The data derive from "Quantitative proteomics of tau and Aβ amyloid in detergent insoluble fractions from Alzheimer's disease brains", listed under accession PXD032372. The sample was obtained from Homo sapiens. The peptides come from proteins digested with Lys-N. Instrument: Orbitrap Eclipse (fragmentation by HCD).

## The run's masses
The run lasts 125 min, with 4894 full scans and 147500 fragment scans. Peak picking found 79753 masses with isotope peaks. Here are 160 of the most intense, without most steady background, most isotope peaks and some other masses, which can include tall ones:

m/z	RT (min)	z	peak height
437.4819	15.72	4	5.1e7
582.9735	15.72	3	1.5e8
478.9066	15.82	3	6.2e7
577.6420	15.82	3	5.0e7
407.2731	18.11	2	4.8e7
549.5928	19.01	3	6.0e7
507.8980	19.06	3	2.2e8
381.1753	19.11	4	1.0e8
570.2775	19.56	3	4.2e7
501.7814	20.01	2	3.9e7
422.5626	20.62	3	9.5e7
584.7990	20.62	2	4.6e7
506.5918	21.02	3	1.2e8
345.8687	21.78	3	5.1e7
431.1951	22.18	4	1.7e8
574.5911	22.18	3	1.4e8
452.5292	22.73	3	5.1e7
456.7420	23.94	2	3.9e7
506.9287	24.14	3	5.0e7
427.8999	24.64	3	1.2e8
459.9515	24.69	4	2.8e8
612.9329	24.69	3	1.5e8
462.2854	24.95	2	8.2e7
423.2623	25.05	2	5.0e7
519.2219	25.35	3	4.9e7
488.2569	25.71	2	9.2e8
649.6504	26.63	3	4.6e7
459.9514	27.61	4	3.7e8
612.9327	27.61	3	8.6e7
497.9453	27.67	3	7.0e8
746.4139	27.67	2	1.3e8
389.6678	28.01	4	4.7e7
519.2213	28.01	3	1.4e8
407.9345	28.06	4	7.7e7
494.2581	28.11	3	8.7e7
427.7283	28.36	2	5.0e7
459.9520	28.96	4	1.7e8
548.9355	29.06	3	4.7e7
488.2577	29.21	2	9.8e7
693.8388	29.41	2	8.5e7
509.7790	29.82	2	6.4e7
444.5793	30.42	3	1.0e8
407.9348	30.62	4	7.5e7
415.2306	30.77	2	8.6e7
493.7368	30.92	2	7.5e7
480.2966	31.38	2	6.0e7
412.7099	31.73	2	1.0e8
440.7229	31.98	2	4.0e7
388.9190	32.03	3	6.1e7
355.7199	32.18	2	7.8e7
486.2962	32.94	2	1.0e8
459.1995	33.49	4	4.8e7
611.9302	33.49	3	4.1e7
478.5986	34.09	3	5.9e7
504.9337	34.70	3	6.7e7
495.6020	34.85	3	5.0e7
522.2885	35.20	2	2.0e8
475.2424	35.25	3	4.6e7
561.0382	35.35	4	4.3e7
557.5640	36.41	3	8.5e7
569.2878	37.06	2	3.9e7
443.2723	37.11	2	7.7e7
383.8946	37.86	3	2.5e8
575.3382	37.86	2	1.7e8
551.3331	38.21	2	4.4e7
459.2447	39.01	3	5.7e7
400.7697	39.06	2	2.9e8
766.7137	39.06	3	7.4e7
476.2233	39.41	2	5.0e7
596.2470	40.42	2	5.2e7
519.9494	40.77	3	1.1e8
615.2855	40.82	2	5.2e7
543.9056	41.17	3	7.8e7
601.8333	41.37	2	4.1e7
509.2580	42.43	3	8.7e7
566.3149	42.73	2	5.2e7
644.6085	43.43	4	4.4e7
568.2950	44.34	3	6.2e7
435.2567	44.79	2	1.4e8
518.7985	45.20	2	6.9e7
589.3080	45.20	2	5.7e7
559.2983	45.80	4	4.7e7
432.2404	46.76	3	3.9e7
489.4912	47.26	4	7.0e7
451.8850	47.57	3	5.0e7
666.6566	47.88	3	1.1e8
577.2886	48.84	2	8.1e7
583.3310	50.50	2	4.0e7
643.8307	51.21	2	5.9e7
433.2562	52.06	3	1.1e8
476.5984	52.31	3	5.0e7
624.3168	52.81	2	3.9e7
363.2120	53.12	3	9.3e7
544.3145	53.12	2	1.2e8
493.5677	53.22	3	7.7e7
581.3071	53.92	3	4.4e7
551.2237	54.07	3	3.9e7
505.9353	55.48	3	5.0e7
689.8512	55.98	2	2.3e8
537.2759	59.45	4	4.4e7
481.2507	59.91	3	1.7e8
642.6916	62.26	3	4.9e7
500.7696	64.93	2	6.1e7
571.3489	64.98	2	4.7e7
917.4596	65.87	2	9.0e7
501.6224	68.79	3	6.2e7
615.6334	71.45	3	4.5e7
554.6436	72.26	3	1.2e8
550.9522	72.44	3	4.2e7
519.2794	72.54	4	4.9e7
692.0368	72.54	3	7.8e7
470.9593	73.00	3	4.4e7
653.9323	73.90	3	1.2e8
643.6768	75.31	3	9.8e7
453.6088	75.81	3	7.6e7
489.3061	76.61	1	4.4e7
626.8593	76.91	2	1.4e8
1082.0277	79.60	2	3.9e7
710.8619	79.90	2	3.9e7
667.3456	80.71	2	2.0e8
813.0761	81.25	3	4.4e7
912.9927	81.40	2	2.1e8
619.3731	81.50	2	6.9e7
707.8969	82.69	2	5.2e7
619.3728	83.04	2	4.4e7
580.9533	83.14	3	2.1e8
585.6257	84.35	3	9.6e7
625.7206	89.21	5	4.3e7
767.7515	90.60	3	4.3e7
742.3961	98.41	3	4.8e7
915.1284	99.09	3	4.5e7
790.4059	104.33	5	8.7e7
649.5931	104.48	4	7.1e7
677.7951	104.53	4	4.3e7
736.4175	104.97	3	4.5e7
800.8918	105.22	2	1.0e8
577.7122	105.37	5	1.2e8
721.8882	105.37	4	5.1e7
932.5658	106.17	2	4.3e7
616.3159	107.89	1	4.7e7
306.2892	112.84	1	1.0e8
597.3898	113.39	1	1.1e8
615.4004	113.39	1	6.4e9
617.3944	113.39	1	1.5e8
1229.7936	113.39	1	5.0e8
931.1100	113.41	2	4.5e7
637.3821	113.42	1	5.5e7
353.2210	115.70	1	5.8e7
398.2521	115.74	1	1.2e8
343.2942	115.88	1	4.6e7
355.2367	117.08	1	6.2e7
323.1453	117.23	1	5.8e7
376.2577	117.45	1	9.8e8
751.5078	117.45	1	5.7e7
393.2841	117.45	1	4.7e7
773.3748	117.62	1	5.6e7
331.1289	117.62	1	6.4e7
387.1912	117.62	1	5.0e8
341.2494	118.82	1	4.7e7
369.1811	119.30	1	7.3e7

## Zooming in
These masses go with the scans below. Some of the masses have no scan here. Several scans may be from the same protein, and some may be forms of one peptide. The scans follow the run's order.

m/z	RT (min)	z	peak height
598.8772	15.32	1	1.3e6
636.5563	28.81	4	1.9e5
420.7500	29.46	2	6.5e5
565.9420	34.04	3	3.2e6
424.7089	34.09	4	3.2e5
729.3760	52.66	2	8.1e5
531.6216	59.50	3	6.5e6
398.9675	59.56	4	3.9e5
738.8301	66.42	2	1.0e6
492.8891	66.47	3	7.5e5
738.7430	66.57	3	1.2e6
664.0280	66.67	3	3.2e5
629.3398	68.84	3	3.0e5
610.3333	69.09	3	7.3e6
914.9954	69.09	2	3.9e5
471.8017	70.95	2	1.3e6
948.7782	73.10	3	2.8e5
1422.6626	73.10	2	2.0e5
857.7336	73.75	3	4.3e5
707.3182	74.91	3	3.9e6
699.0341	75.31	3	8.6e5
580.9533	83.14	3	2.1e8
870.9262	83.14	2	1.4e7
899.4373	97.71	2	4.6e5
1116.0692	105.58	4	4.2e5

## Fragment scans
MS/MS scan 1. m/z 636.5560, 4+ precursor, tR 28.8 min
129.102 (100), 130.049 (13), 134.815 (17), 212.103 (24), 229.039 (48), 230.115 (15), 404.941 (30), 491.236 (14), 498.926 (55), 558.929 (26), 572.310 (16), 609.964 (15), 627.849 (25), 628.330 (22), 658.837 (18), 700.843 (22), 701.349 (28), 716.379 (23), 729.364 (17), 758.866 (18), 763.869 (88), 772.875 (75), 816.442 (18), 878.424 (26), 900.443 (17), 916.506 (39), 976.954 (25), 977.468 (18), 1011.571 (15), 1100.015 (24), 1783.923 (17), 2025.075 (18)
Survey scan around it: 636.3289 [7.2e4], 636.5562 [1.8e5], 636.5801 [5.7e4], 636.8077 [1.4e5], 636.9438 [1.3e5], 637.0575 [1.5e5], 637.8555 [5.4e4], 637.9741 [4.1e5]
Suggested sequence: KRANRTEENVSDGSPNAGSVEQTP
Confidence: 0.60
Fragment ions: 763.869 = b14-H2O++; 772.875 = b14++; 701.349 = b12++ 13C; 878.424 = b16++; 976.954 = b19-H2O++; 1100.015 = b21++; 700.843 = b12++; 977.468 = b19-NH3++; 729.364 = b13++

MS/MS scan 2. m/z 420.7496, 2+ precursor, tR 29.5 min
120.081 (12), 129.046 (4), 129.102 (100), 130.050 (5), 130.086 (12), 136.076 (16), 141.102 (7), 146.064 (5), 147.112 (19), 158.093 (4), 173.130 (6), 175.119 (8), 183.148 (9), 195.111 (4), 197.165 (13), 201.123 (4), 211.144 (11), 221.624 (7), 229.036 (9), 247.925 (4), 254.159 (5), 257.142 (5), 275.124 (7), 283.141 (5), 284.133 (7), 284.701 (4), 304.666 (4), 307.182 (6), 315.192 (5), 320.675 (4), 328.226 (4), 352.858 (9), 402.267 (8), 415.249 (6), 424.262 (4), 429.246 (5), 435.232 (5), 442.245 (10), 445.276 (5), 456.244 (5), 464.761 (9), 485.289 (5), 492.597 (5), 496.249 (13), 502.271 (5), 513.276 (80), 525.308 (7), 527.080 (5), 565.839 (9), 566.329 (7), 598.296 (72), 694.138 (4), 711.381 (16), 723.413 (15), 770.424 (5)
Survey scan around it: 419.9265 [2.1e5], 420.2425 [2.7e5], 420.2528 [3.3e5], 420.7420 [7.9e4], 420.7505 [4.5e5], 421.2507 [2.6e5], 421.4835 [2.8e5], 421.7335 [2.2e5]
Suggested sequence: KQNAAPLV
Confidence: 0.70
Fragment ions: 513.276 = b5; 723.413 = b7; 496.249 = b5-NH3; 442.245 = b4; 221.624 = b4++; 257.142 = b5++; 328.226 = y3

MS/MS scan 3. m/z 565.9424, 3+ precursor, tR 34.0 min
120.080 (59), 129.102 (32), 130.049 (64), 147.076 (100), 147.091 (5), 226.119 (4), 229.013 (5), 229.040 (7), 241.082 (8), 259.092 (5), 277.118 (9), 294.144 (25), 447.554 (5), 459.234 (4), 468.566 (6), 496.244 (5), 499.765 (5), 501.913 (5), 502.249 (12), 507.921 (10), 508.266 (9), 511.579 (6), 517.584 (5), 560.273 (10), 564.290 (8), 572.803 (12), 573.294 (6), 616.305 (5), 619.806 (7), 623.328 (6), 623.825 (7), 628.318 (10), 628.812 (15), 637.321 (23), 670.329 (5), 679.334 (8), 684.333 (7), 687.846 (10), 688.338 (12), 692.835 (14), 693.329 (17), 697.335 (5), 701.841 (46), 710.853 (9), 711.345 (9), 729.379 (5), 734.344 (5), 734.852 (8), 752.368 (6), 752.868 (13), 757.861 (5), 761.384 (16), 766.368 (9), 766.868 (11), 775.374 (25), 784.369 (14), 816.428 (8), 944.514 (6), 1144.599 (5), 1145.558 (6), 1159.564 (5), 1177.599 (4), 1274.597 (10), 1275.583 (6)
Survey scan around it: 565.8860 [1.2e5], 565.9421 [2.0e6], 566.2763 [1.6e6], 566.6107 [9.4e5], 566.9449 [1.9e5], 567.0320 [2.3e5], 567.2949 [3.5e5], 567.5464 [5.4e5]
Suggested sequence: KDESRISKAEEEFQ
Confidence: 0.99
Fragment ions: 147.076 = y1; 130.049 = y1-NH3; 120.080 = immonium F; 701.841 = b12++; 775.374 = b13++; 294.144 = y2; 637.321 = b11++; 693.329 = b12-NH3++; 628.812 = b11-NH3++; 784.369 = y13++; 692.835 = b12-H2O++; 572.803 = b10++; 766.868 = b13-NH3++; 628.318 = b11-H2O++; 560.273 = precursor-NH3+++; 766.368 = b13-H2O++; 277.118 = y2-NH3; 564.290 = b10-NH3++; 241.082 = internal-EE-H2O; 816.428 = b7; 944.514 = b8; 729.379 = b6; 499.765 = b9-NH3++; 259.092 = internal-EE; 616.305 = b5; 1144.599 = b10; 226.119 = b2-H2O

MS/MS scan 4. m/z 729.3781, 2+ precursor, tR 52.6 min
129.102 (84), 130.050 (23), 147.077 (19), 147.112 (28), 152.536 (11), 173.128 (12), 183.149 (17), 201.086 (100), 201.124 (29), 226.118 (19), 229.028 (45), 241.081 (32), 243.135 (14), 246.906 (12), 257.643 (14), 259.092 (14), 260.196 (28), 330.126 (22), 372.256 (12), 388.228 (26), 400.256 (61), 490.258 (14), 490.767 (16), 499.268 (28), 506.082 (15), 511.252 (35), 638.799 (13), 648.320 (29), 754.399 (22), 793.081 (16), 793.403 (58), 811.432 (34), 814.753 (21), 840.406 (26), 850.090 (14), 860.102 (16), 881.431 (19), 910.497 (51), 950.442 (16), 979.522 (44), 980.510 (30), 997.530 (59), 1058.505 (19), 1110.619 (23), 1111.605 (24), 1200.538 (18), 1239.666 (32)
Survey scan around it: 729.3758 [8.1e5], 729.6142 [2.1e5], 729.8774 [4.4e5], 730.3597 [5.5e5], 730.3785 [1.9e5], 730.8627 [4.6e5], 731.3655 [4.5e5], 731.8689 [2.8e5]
Suggested sequence: KATVPAGEGVSLEEA
Confidence: 0.99
Fragment ions: 201.086 = y2-H2O; 400.256 = b4; 997.530 = b11; 910.497 = b10; 979.522 = b11-H2O; 511.252 = internal-PAGEGV; 811.432 = b9; 1239.666 = b13; 241.081 = internal-EE-H2O; 980.510 = b11-NH3; 201.124 = internal-TV; 499.268 = b11++; 1110.619 = b12; 330.126 = y3-H2O; 754.399 = b8; 1058.505 = y11; 226.118 = internal-PAG; 490.258 = b11-H2O++; 243.135 = internal-LE; 259.092 = internal-EE; 173.128 = internal-TV-CO

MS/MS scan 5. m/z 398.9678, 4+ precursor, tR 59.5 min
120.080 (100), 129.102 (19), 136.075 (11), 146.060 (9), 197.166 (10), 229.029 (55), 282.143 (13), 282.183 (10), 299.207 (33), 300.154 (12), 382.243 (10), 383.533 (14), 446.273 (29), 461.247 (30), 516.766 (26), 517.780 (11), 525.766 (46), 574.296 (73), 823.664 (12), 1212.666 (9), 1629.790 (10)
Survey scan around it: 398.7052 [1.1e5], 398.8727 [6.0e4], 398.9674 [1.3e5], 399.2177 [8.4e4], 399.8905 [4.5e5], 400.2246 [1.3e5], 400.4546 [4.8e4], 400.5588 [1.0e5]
Suggested sequence: KGLFPENFTRRLD
Confidence: 0.90
Fragment ions: 120.080 = immonium F; 574.296 = y9++; 525.766 = y8++; 299.207 = b3; 461.247 = y7++; 446.273 = b4; 516.766 = y8-H2O++; 282.183 = b3-NH3

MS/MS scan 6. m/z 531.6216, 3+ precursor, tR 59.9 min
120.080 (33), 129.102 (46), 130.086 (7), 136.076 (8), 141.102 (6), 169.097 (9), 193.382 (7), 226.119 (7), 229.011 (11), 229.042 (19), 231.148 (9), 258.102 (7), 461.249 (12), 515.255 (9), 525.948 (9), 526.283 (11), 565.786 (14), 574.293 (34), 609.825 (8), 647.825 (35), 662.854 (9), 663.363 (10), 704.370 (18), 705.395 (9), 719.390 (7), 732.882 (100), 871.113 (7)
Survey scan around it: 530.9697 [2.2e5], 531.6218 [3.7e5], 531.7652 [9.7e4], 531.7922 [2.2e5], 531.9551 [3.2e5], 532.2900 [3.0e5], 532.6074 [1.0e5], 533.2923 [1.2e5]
Suggested sequence: KGLFPENFTRRLD
Confidence: 0.90
Fragment ions: 732.882 = y12++; 647.825 = y10++; 574.293 = y9++; 120.080 = immonium F; 704.370 = y11++; 565.786 = y9-NH3++; 461.249 = y7++; 526.283 = precursor-NH3+++ 13C; 525.948 = precursor-NH3+++; 169.097 = b2-NH3; 141.102 = b3-H2O++

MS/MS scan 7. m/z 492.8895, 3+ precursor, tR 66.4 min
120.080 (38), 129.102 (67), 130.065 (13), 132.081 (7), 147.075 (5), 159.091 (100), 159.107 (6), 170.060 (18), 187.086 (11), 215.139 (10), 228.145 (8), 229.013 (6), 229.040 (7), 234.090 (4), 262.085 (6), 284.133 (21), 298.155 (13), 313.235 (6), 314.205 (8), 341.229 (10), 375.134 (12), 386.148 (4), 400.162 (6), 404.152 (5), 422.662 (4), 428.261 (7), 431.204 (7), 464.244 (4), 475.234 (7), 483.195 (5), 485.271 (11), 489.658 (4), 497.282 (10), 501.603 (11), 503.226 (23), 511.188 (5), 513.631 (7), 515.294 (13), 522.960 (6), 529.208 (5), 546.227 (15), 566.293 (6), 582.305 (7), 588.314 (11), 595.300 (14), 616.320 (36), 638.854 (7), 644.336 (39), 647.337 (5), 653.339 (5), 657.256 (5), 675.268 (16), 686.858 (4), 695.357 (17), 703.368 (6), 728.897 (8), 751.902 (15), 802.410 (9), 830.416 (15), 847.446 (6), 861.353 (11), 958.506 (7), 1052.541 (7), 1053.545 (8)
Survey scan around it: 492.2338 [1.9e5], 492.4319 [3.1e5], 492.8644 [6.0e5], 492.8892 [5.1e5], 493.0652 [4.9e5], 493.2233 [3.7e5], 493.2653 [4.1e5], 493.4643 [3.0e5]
Suggested sequence: KC(+57.02)DVLWEDFHQ
Confidence: 0.99
Fragment ions: 159.091 = immonium W; 120.080 = immonium F; 616.320 = b5; 503.226 = b4; 284.133 = y2; 675.268 = y5; 546.227 = y4; 375.134 = internal-C(+57.02)DV; 861.353 = y6; 588.314 = a5; 431.204 = y3; 475.234 = a4; 400.162 = internal-DFH; 147.075 = y1; 529.208 = y4-NH3; 657.256 = y5-H2O; 404.152 = b3; 422.662 = y6-NH3++; 386.148 = b3-H2O

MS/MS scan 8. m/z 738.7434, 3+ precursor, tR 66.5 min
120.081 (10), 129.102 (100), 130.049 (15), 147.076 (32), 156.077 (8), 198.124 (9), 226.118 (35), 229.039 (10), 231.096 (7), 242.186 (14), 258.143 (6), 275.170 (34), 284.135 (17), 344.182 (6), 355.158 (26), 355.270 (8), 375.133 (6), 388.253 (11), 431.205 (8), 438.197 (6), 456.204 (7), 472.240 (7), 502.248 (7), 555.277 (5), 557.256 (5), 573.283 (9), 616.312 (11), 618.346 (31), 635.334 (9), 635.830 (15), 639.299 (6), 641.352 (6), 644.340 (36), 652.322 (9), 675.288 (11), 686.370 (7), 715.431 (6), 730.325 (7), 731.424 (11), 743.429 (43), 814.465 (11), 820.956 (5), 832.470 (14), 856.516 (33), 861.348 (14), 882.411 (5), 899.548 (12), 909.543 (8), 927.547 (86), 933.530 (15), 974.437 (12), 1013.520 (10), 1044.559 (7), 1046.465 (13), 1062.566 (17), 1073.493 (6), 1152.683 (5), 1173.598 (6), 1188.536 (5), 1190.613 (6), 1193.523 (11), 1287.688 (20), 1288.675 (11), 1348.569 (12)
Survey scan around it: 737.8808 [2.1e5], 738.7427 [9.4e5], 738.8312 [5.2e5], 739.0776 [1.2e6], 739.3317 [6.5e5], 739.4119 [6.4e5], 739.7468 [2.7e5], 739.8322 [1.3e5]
Suggested sequence: KIITTGELAPQETTITEIKQ
Confidence: 0.99
Fragment ions: 927.547 = b9; 743.429 = b7; 644.340 = y11++; 226.118 = internal-PQ; 275.170 = y2; 856.516 = b8; 147.076 = y1; 618.346 = y5; 355.158 = internal-PQE; 1287.688 = y11; 1062.566 = y9; 130.049 = y1-NH3; 635.830 = y11-NH3++; 933.530 = y8; 832.470 = y7; 242.186 = b2; 899.548 = a9; 388.253 = y3; 814.465 = y7-H2O; 731.424 = y6; 198.124 = internal-PQ-CO; 635.334 = y11-H2O++; 909.543 = b9-H2O; 355.270 = b3; 231.096 = internal-ET; 1044.559 = y9-H2O; 456.204 = internal-PQET; 641.352 = b12++; 1173.598 = y10-NH3; 1190.613 = y10; 344.182 = internal-ITE; 258.143 = y2-NH3; 715.431 = a7; 557.256 = internal-PQETT
Further peaks fit a co-eluting peptide: KC(+57.02)DVLWEDFHQ [z=2] - 284.135 = y2; 431.205 = y3; 616.312 = b5; 861.348 = y6; 974.437 = y7; 1046.465 = b8; 1193.523 = b9

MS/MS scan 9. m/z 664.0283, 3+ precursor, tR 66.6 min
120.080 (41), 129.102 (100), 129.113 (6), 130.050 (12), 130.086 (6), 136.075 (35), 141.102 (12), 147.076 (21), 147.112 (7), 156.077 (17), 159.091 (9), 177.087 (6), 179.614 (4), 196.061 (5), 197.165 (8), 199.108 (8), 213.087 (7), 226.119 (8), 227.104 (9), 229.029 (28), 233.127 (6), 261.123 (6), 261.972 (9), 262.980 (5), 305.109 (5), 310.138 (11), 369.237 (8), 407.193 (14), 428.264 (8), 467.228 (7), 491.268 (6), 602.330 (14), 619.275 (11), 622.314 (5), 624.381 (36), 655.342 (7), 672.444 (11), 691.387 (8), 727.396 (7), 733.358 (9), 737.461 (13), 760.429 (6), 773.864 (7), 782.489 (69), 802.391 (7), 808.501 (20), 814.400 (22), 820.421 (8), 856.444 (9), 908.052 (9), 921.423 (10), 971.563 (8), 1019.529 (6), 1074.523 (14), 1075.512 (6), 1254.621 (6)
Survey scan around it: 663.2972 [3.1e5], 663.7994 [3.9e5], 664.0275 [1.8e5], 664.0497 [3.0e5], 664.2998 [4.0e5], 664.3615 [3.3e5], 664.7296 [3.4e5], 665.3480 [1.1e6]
Suggested sequence: RASIPVIAYYETKTQLH
Confidence: 0.99
Fragment ions: 624.381 = b6; 136.075 = immonium Y; 808.501 = b8; 156.077 = y1; 737.461 = b7; 856.444 = y7; 971.563 = b9; 428.264 = b4; 369.237 = b7++; 727.396 = y6; 129.113 = a1; 1019.529 = y8

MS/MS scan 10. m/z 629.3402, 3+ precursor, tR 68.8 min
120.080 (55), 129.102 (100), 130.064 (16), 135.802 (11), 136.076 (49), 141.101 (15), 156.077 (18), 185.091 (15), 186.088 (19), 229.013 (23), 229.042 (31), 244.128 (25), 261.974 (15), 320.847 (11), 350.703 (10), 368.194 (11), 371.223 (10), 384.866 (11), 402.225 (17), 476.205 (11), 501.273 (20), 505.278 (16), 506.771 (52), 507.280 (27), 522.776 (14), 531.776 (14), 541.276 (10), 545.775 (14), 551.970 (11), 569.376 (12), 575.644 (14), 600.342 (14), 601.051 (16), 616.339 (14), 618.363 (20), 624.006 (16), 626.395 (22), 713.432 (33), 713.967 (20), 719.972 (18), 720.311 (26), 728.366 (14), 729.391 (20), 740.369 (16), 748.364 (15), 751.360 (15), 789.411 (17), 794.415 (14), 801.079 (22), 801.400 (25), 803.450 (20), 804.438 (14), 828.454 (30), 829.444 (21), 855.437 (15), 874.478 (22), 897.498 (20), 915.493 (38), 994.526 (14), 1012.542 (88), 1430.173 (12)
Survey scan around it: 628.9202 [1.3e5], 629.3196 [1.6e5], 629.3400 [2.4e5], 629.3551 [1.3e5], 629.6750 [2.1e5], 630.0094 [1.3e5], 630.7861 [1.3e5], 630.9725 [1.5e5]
Suggested sequence: (+57.02)-KAFTIQGAPSDSGPLRIA
Confidence: 0.45
Alternative assignments: K(+57.02)AFTIQGAPSDSGPLRIA (prob. 0.05)
Same sequence; the site is what is uncertain.
Fragment ions for the leading candidate: 1012.542 = y10; 120.080 = b2-H2O++; 506.771 = y10++; 915.493 = y9; 713.432 = y7; 828.454 = y8; 626.395 = y6; 874.478 = b8; 618.363 = b5; 803.450 = b7; 729.391 = b6-NH3; 402.225 = b7++; 505.278 = b4; 600.342 = b5-H2O; 994.526 = y10-H2O; 569.376 = y5

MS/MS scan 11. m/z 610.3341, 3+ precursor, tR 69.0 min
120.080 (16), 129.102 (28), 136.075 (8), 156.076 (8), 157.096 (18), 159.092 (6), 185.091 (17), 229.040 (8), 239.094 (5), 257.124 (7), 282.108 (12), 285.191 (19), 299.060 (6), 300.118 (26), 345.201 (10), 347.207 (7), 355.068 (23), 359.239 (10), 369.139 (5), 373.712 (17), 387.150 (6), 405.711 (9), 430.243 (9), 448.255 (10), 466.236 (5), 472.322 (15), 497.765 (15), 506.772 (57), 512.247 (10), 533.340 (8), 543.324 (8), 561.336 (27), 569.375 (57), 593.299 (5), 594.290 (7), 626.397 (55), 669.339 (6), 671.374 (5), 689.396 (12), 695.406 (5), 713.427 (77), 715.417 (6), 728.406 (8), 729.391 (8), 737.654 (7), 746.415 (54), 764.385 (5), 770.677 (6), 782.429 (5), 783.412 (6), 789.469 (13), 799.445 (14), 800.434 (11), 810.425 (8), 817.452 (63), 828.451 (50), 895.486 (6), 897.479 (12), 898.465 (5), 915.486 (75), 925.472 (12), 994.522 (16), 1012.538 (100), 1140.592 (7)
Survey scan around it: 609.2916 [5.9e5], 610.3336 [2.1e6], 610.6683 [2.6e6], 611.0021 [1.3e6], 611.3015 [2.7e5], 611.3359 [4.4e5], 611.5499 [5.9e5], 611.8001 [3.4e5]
Suggested sequence: KAFTIQGAPSDSGPLRIA
Confidence: 0.99
Fragment ions: 1012.538 = y10; 713.427 = y7; 915.486 = y9; 817.452 = b8; 506.772 = y10++; 569.375 = y5; 626.397 = y6; 746.415 = b7; 828.451 = y8; 561.336 = b5; 300.118 = internal-PSD; 285.191 = y5++; 157.096 = internal-PS-CO; 373.712 = b7++; 185.091 = internal-PS; 120.080 = immonium F; 994.522 = y10-H2O; 472.322 = y4; 497.765 = y10-H2O++; 799.445 = b8-H2O; 282.108 = internal-PSD-H2O; 689.396 = b6; 897.479 = b9-NH3; 800.434 = b8-NH3; 448.255 = b4; 345.201 = b6++; 359.239 = y3; 430.243 = b4-H2O; 728.406 = b7-H2O; 543.324 = b5-H2O; 729.391 = b7-NH3; 533.340 = a5; 257.124 = internal-QGA; 347.207 = b3; 1140.592 = y12; 387.150 = internal-PSDS; 593.299 = b12-H2O++; 898.465 = y9-NH3

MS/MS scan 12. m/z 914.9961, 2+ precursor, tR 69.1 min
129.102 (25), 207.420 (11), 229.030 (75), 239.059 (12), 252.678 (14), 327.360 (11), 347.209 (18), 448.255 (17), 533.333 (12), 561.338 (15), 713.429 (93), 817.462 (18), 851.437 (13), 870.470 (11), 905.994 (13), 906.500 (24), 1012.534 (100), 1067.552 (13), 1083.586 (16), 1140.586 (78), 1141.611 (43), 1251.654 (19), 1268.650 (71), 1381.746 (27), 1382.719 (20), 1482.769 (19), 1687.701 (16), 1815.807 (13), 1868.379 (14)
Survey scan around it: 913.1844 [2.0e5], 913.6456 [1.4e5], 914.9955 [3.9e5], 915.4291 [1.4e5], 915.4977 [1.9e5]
The same neutral mass as scan 11, in a different charge state and at about the same time. Shared peaks include that scan's b3, b4, b5, b8, y7, y10 and y12.
Suggested sequence: KAFTIQGAPSDSGPLRIA
Confidence: 0.90
Fragment ions: 1012.534 = y10; 713.429 = y7; 1140.586 = y12; 1268.650 = y13; 1381.746 = y14; 906.500 = precursor-NH3++; 1482.769 = y15; 1251.654 = y13-NH3; 347.209 = b3; 817.462 = b8; 448.255 = b4; 1083.586 = y11; 561.338 = b5; 905.994 = precursor-H2O++; 870.470 = b17++

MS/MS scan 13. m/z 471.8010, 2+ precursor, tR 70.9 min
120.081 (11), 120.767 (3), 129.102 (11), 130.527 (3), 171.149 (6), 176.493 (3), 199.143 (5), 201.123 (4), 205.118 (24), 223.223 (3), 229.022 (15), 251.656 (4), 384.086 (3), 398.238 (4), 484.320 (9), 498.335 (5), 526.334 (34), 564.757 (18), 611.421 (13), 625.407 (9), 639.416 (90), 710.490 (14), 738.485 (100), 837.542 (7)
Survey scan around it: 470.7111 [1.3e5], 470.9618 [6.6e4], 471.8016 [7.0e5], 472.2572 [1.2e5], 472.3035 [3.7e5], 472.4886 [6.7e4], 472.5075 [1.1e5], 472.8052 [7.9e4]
Suggested sequence: KGLGGLIVVS
Confidence: 0.90
Fragment ions: 738.485 = b8; 639.416 = b7; 526.334 = b6; 205.118 = y2; 710.490 = a8; 611.421 = a7; 171.149 = internal-VV-CO; 498.335 = a6; 199.143 = internal-VV

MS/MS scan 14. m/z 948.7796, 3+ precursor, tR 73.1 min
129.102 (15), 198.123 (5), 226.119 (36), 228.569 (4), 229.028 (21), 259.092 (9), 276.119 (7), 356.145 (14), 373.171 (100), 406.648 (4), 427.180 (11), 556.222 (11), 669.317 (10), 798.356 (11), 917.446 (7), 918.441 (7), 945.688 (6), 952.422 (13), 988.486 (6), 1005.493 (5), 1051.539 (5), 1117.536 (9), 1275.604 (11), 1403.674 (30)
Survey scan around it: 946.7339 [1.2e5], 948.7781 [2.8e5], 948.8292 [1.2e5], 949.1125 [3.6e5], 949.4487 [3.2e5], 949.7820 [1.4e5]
Suggested sequence: KIGTETTEGAESAQPEAEELEATVPQE
Confidence: 0.90
Fragment ions: 373.171 = y3; 226.119 = internal-QP; 1403.674 = b14; 356.145 = y3-NH3; 556.222 = internal-PEAEE; 427.180 = internal-PEAE; 1275.604 = b13; 259.092 = y2-NH3; 1117.536 = b11; 276.119 = y2; 917.446 = b9; 988.486 = b10; 198.123 = internal-QP-CO

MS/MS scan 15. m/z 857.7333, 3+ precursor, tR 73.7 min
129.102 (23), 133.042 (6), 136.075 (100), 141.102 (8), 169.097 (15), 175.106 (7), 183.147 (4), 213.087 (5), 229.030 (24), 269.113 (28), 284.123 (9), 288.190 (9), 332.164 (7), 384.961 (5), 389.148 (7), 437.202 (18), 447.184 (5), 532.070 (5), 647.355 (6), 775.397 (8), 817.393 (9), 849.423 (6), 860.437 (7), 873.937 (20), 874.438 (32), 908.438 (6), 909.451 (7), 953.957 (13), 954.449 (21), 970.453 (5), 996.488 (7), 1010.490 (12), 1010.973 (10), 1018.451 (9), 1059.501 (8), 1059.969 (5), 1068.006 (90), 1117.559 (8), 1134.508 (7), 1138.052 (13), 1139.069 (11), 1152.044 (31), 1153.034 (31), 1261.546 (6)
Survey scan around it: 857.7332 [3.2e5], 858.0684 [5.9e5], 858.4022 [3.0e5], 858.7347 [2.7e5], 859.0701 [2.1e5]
Suggested sequence: KLGNYAGAVQDC(+57.02)ERAIC(+57.02)IDPAYS
Confidence: 0.90
Fragment ions: 136.075 = immonium Y; 1068.006 = b19++; 874.438 = b16++ 13C; 1152.044 = b21++; 269.113 = y2; 873.937 = b16++; 437.202 = y4; 169.097 = internal-PA; 953.957 = b17++; 1010.490 = b18++; 284.123 = internal-DPA; 817.393 = b15++; 1117.559 = b11; 775.397 = b8; 1059.501 = b19-NH3++; 141.102 = b3-H2O++; 389.148 = internal-C(+57.02)ID; 647.355 = b6; 133.042 = immonium C(cam); 213.087 = internal-DP; 447.184 = internal-DPAY

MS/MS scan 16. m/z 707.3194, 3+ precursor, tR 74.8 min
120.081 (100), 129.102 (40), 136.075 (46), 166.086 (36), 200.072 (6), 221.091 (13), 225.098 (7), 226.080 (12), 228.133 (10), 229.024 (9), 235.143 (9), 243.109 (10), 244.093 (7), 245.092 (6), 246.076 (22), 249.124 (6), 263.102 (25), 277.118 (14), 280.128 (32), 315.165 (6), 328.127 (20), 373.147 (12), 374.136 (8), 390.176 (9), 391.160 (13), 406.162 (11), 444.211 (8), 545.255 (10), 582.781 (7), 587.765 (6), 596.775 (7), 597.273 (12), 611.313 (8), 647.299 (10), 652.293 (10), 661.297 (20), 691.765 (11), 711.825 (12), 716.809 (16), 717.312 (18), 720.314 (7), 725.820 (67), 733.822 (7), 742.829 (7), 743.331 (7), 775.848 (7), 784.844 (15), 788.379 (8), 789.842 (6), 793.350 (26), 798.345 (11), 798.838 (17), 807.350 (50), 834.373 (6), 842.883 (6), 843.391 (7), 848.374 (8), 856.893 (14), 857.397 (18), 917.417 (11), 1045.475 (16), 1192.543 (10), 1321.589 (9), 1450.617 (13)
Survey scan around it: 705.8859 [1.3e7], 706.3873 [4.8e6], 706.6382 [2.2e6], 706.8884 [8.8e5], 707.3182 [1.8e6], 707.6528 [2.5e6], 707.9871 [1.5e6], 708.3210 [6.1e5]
Suggested sequence: KADETKDEQFEEYVQNF
Confidence: 0.99
Fragment ions: 120.081 = immonium F; 725.820 = b12++; 807.350 = b13++; 136.075 = immonium Y; 166.086 = y1; 280.128 = y2; 263.102 = y2-NH3; 661.297 = b11++; 717.312 = b12-NH3++; 857.397 = b14++ 13C; 798.838 = b13-NH3++; 716.809 = b12-H2O++; 1045.475 = b9; 277.118 = internal-FE; 856.893 = b14++; 391.160 = y3-NH3; 1450.617 = b12; 917.417 = b8; 798.345 = b13-H2O++; 406.162 = internal-FEE; 545.255 = b5; 652.293 = b11-H2O++; 228.133 = internal-VQ; 1192.543 = b10; 243.109 = internal-QN; 1321.589 = b11; 390.176 = y3-H2O; 788.379 = b7; 444.211 = b4; 848.374 = b14-NH3++; 596.775 = b10++; 315.165 = b3; 249.124 = internal-FE-CO; 587.765 = b10-H2O++

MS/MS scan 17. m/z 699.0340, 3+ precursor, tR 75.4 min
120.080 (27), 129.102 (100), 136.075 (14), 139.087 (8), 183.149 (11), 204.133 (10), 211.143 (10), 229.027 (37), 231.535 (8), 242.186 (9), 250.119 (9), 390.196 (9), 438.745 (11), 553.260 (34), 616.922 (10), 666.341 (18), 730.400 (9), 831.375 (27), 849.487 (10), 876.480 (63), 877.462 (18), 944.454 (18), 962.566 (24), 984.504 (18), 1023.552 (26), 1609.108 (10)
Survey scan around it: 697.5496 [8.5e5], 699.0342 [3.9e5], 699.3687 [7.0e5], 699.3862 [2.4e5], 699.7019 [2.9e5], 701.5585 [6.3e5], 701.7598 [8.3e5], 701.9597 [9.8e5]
Suggested sequence: KTIEDEDLKFPLIYGEGK
Confidence: 0.90
Fragment ions: 129.102 = y1-H2O; 876.480 = y8; 553.260 = y5; 831.375 = b7; 120.080 = immonium F; 1023.552 = y9; 666.341 = y6; 944.454 = b8; 136.075 = immonium Y; 438.745 = y8++; 183.149 = internal-PL-CO; 204.133 = y2; 211.143 = internal-PL; 242.186 = internal-LK; 390.196 = y4

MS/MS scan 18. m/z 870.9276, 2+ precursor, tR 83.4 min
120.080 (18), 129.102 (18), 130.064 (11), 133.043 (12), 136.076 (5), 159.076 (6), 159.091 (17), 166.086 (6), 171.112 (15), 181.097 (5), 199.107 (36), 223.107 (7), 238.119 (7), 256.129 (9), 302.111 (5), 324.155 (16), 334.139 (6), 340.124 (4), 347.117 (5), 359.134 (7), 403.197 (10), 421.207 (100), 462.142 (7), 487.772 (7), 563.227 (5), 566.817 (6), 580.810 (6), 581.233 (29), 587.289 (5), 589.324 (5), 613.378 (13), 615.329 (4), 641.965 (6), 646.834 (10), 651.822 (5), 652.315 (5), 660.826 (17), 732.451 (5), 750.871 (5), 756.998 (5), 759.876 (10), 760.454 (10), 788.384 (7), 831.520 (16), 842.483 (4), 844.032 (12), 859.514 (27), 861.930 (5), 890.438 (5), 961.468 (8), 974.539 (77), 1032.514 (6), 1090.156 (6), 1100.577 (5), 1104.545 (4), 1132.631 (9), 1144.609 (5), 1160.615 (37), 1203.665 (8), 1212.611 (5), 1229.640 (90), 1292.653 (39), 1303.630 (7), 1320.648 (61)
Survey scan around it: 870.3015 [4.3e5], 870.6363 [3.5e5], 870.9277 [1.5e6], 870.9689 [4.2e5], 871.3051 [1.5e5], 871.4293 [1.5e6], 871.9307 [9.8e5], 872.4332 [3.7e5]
Suggested sequence: KRSIQFVDWC(+57.02)PTGF
Confidence: 0.99
Fragment ions: 421.207 = y4; 974.539 = b8; 1320.648 = b10; 1292.653 = a10; 1160.615 = b9; 199.107 = internal-PT; 581.233 = y5; 859.514 = b7; 120.080 = immonium F; 159.091 = immonium W; 660.826 = b10++; 324.155 = y3; 831.520 = a7; 171.112 = internal-PT-CO; 613.378 = b5; 133.043 = immonium C(cam); 760.454 = b6; 403.197 = y4-H2O; 759.876 = b12++; 256.129 = internal-PTG; 487.772 = b8++; 462.142 = internal-DWC(+57.02); 788.384 = b13++; 1303.630 = b10-NH3; 359.134 = internal-C(+57.02)PT; 238.119 = internal-PTG-H2O; 223.107 = y2; 580.810 = b9++; 166.086 = y1; 159.076 = internal-TG; 652.315 = b10-NH3++; 651.822 = b10-H2O++; 750.871 = b12-H2O++; 563.227 = y5-H2O; 181.097 = internal-PT-H2O; 732.451 = a6; 861.930 = precursor-H2O++; 302.111 = internal-DW; 347.117 = internal-WC(+57.02); 842.483 = b7-NH3

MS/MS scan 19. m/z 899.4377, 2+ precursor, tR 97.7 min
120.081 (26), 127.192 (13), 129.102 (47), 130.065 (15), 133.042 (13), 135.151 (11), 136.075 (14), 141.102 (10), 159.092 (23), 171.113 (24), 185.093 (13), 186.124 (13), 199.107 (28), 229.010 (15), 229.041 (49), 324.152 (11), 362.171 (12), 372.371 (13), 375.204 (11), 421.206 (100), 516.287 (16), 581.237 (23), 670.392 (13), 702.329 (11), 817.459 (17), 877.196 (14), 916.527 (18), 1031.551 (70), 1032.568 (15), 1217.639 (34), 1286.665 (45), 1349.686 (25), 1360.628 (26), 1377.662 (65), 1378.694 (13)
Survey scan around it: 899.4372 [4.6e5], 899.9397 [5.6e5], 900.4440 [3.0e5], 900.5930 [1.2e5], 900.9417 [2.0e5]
Suggested sequence: (+57.02)-KRSIQFVDWC(+57.02)PTGF
Confidence: 0.40
Alternative assignments: K(+57.02)RSIQFVDWC(+57.02)PTGF (prob. 0.35)
Same sequence; the site is what is uncertain.
Fragment ions for the leading candidate: 421.206 = y4; 1031.551 = b8; 1377.662 = b10; 1217.639 = b9; 199.107 = internal-PT; 1360.628 = b10-NH3; 120.081 = immonium F; 171.113 = internal-PT-CO; 159.092 = immonium W; 581.237 = y5; 916.527 = b7; 817.459 = b6; 516.287 = b8++; 133.042 = immonium C(cam); 186.124 = b1; 670.392 = b5; 362.171 = internal-FVD; 324.152 = y3

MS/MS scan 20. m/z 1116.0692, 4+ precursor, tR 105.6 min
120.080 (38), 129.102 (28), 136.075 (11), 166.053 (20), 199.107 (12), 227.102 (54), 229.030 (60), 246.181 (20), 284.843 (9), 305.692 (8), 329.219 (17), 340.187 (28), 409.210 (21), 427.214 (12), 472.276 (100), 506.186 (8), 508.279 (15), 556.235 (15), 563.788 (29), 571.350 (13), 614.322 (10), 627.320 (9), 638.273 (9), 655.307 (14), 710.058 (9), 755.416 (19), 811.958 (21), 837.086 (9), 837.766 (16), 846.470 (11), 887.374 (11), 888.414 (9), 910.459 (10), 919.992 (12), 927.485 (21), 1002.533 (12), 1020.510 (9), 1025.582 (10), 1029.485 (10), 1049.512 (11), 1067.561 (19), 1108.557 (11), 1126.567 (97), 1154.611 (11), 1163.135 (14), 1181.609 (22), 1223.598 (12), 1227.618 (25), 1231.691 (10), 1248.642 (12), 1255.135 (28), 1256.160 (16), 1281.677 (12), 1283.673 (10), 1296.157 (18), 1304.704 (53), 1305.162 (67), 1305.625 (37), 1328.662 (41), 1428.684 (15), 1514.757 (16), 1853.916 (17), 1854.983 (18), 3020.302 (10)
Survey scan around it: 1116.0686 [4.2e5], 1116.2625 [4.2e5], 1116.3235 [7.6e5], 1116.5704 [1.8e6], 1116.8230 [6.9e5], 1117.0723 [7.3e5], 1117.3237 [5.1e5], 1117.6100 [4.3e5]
Suggested sequence: KVTPTKELQQENIISFFEDNFVPEISVTTPSQNEVPEVK
Confidence: 0.90
Fragment ions: 472.276 = y4; 1126.567 = y10; 227.102 = internal-PE; 1328.662 = y12; 120.080 = immonium F; 563.788 = y10++; 129.102 = y1-H2O; 1255.135 = b21++; 340.187 = internal-PEI; 1227.618 = y11; 1181.609 = b20++; 927.485 = y17++; 811.958 = b14++; 246.181 = y2; 755.416 = b13++; 1296.157 = b22-NH3++; 329.219 = b3; 1853.916 = y17; 1514.757 = y14; 556.235 = internal-PSQNE; 655.307 = internal-PSQNEV; 571.350 = y5; 919.992 = b16-H2O++; 199.107 = internal-TP; 1002.533 = b17++; 1108.557 = y10-H2O; 846.470 = b15-H2O++; 1025.582 = b9; 614.322 = y11++; 837.086 = b21+++; 506.186 = internal-FEDN

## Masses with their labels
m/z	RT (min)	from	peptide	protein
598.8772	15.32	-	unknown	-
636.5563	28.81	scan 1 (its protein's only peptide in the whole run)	KRANRTEENVSDGSPNAGSVEQTP (uncertain)	CDKN1B, if the peptide is right (rests on one peptide)
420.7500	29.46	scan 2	KQNAAPLV (uncertain)	AK5, if the peptide is right
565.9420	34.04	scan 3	KDESRISKAEEEFQ	AMPH
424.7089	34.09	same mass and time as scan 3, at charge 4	KDESRISKAEEEFQ	AMPH
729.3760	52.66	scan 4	KATVPAGEGVSLEEA	AMPH
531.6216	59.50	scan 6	KGLFPENFTRRLD	AMPH
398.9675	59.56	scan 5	KGLFPENFTRRLD	AMPH
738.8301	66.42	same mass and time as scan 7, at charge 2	KC(+57.02)DVLWEDFHQ	AMPH
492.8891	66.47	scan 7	KC(+57.02)DVLWEDFHQ	AMPH
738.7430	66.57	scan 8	KIITTGELAPQETTITEIKQ	AK5
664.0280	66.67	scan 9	RASIPVIAYYETKTQLH	AK5
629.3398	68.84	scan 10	(+57.02)-KAFTIQGAPSDSGPLRIA (only a guess)	AMPH, if the peptide is right
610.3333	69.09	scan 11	KAFTIQGAPSDSGPLRIA	AMPH
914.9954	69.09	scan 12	KAFTIQGAPSDSGPLRIA	AMPH
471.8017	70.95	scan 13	KGLGGLIVVS	ASRGL1
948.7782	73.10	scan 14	KIGTETTEGAESAQPEAEELEATVPQE	AMPH
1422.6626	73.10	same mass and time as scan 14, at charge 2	KIGTETTEGAESAQPEAEELEATVPQE	AMPH
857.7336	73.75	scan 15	KLGNYAGAVQDC(+57.02)ERAIC(+57.02)IDPAYS	SGTA
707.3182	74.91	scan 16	KADETKDEQFEEYVQNF	AMPH
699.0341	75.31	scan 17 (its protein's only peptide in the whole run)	KTIEDEDLKFPLIYGEGK	PPM1H (rests on one peptide)
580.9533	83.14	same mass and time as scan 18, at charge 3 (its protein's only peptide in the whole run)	KRSIQFVDWC(+57.02)PTGF	TUBA1B (or a close relative) (rests on one peptide)
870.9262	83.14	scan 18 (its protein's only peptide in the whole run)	KRSIQFVDWC(+57.02)PTGF	TUBA1B (or a close relative) (rests on one peptide)
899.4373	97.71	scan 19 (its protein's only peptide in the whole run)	(+57.02)-KRSIQFVDWC(+57.02)PTGF (only a guess)	TUBA1B (or a close relative), if the peptide is right (rests on one peptide)
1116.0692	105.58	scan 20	KVTPTKELQQENIISFFEDNFVPEISVTTPSQNEVPEVK	AMPH

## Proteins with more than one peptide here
- Scans 3, 4, 5, 6, 7, 11, 12, 14, 16 and 20: 8 peptides of Amphiphysin (AMPH, P49418). These scans cover residues 30-46, 101-111, 161-174, 241-258, 308-346, 496-537 and 683-695 of its 695 residues. Scan 10 may belong here too.
- Scans 8 and 9: 2 peptides of Adenylate kinase isoenzyme 5 (AK5, Q9Y6K8). These scans cover residues 185-204 and 523-539 of its 562 residues. Scan 2 may belong here too.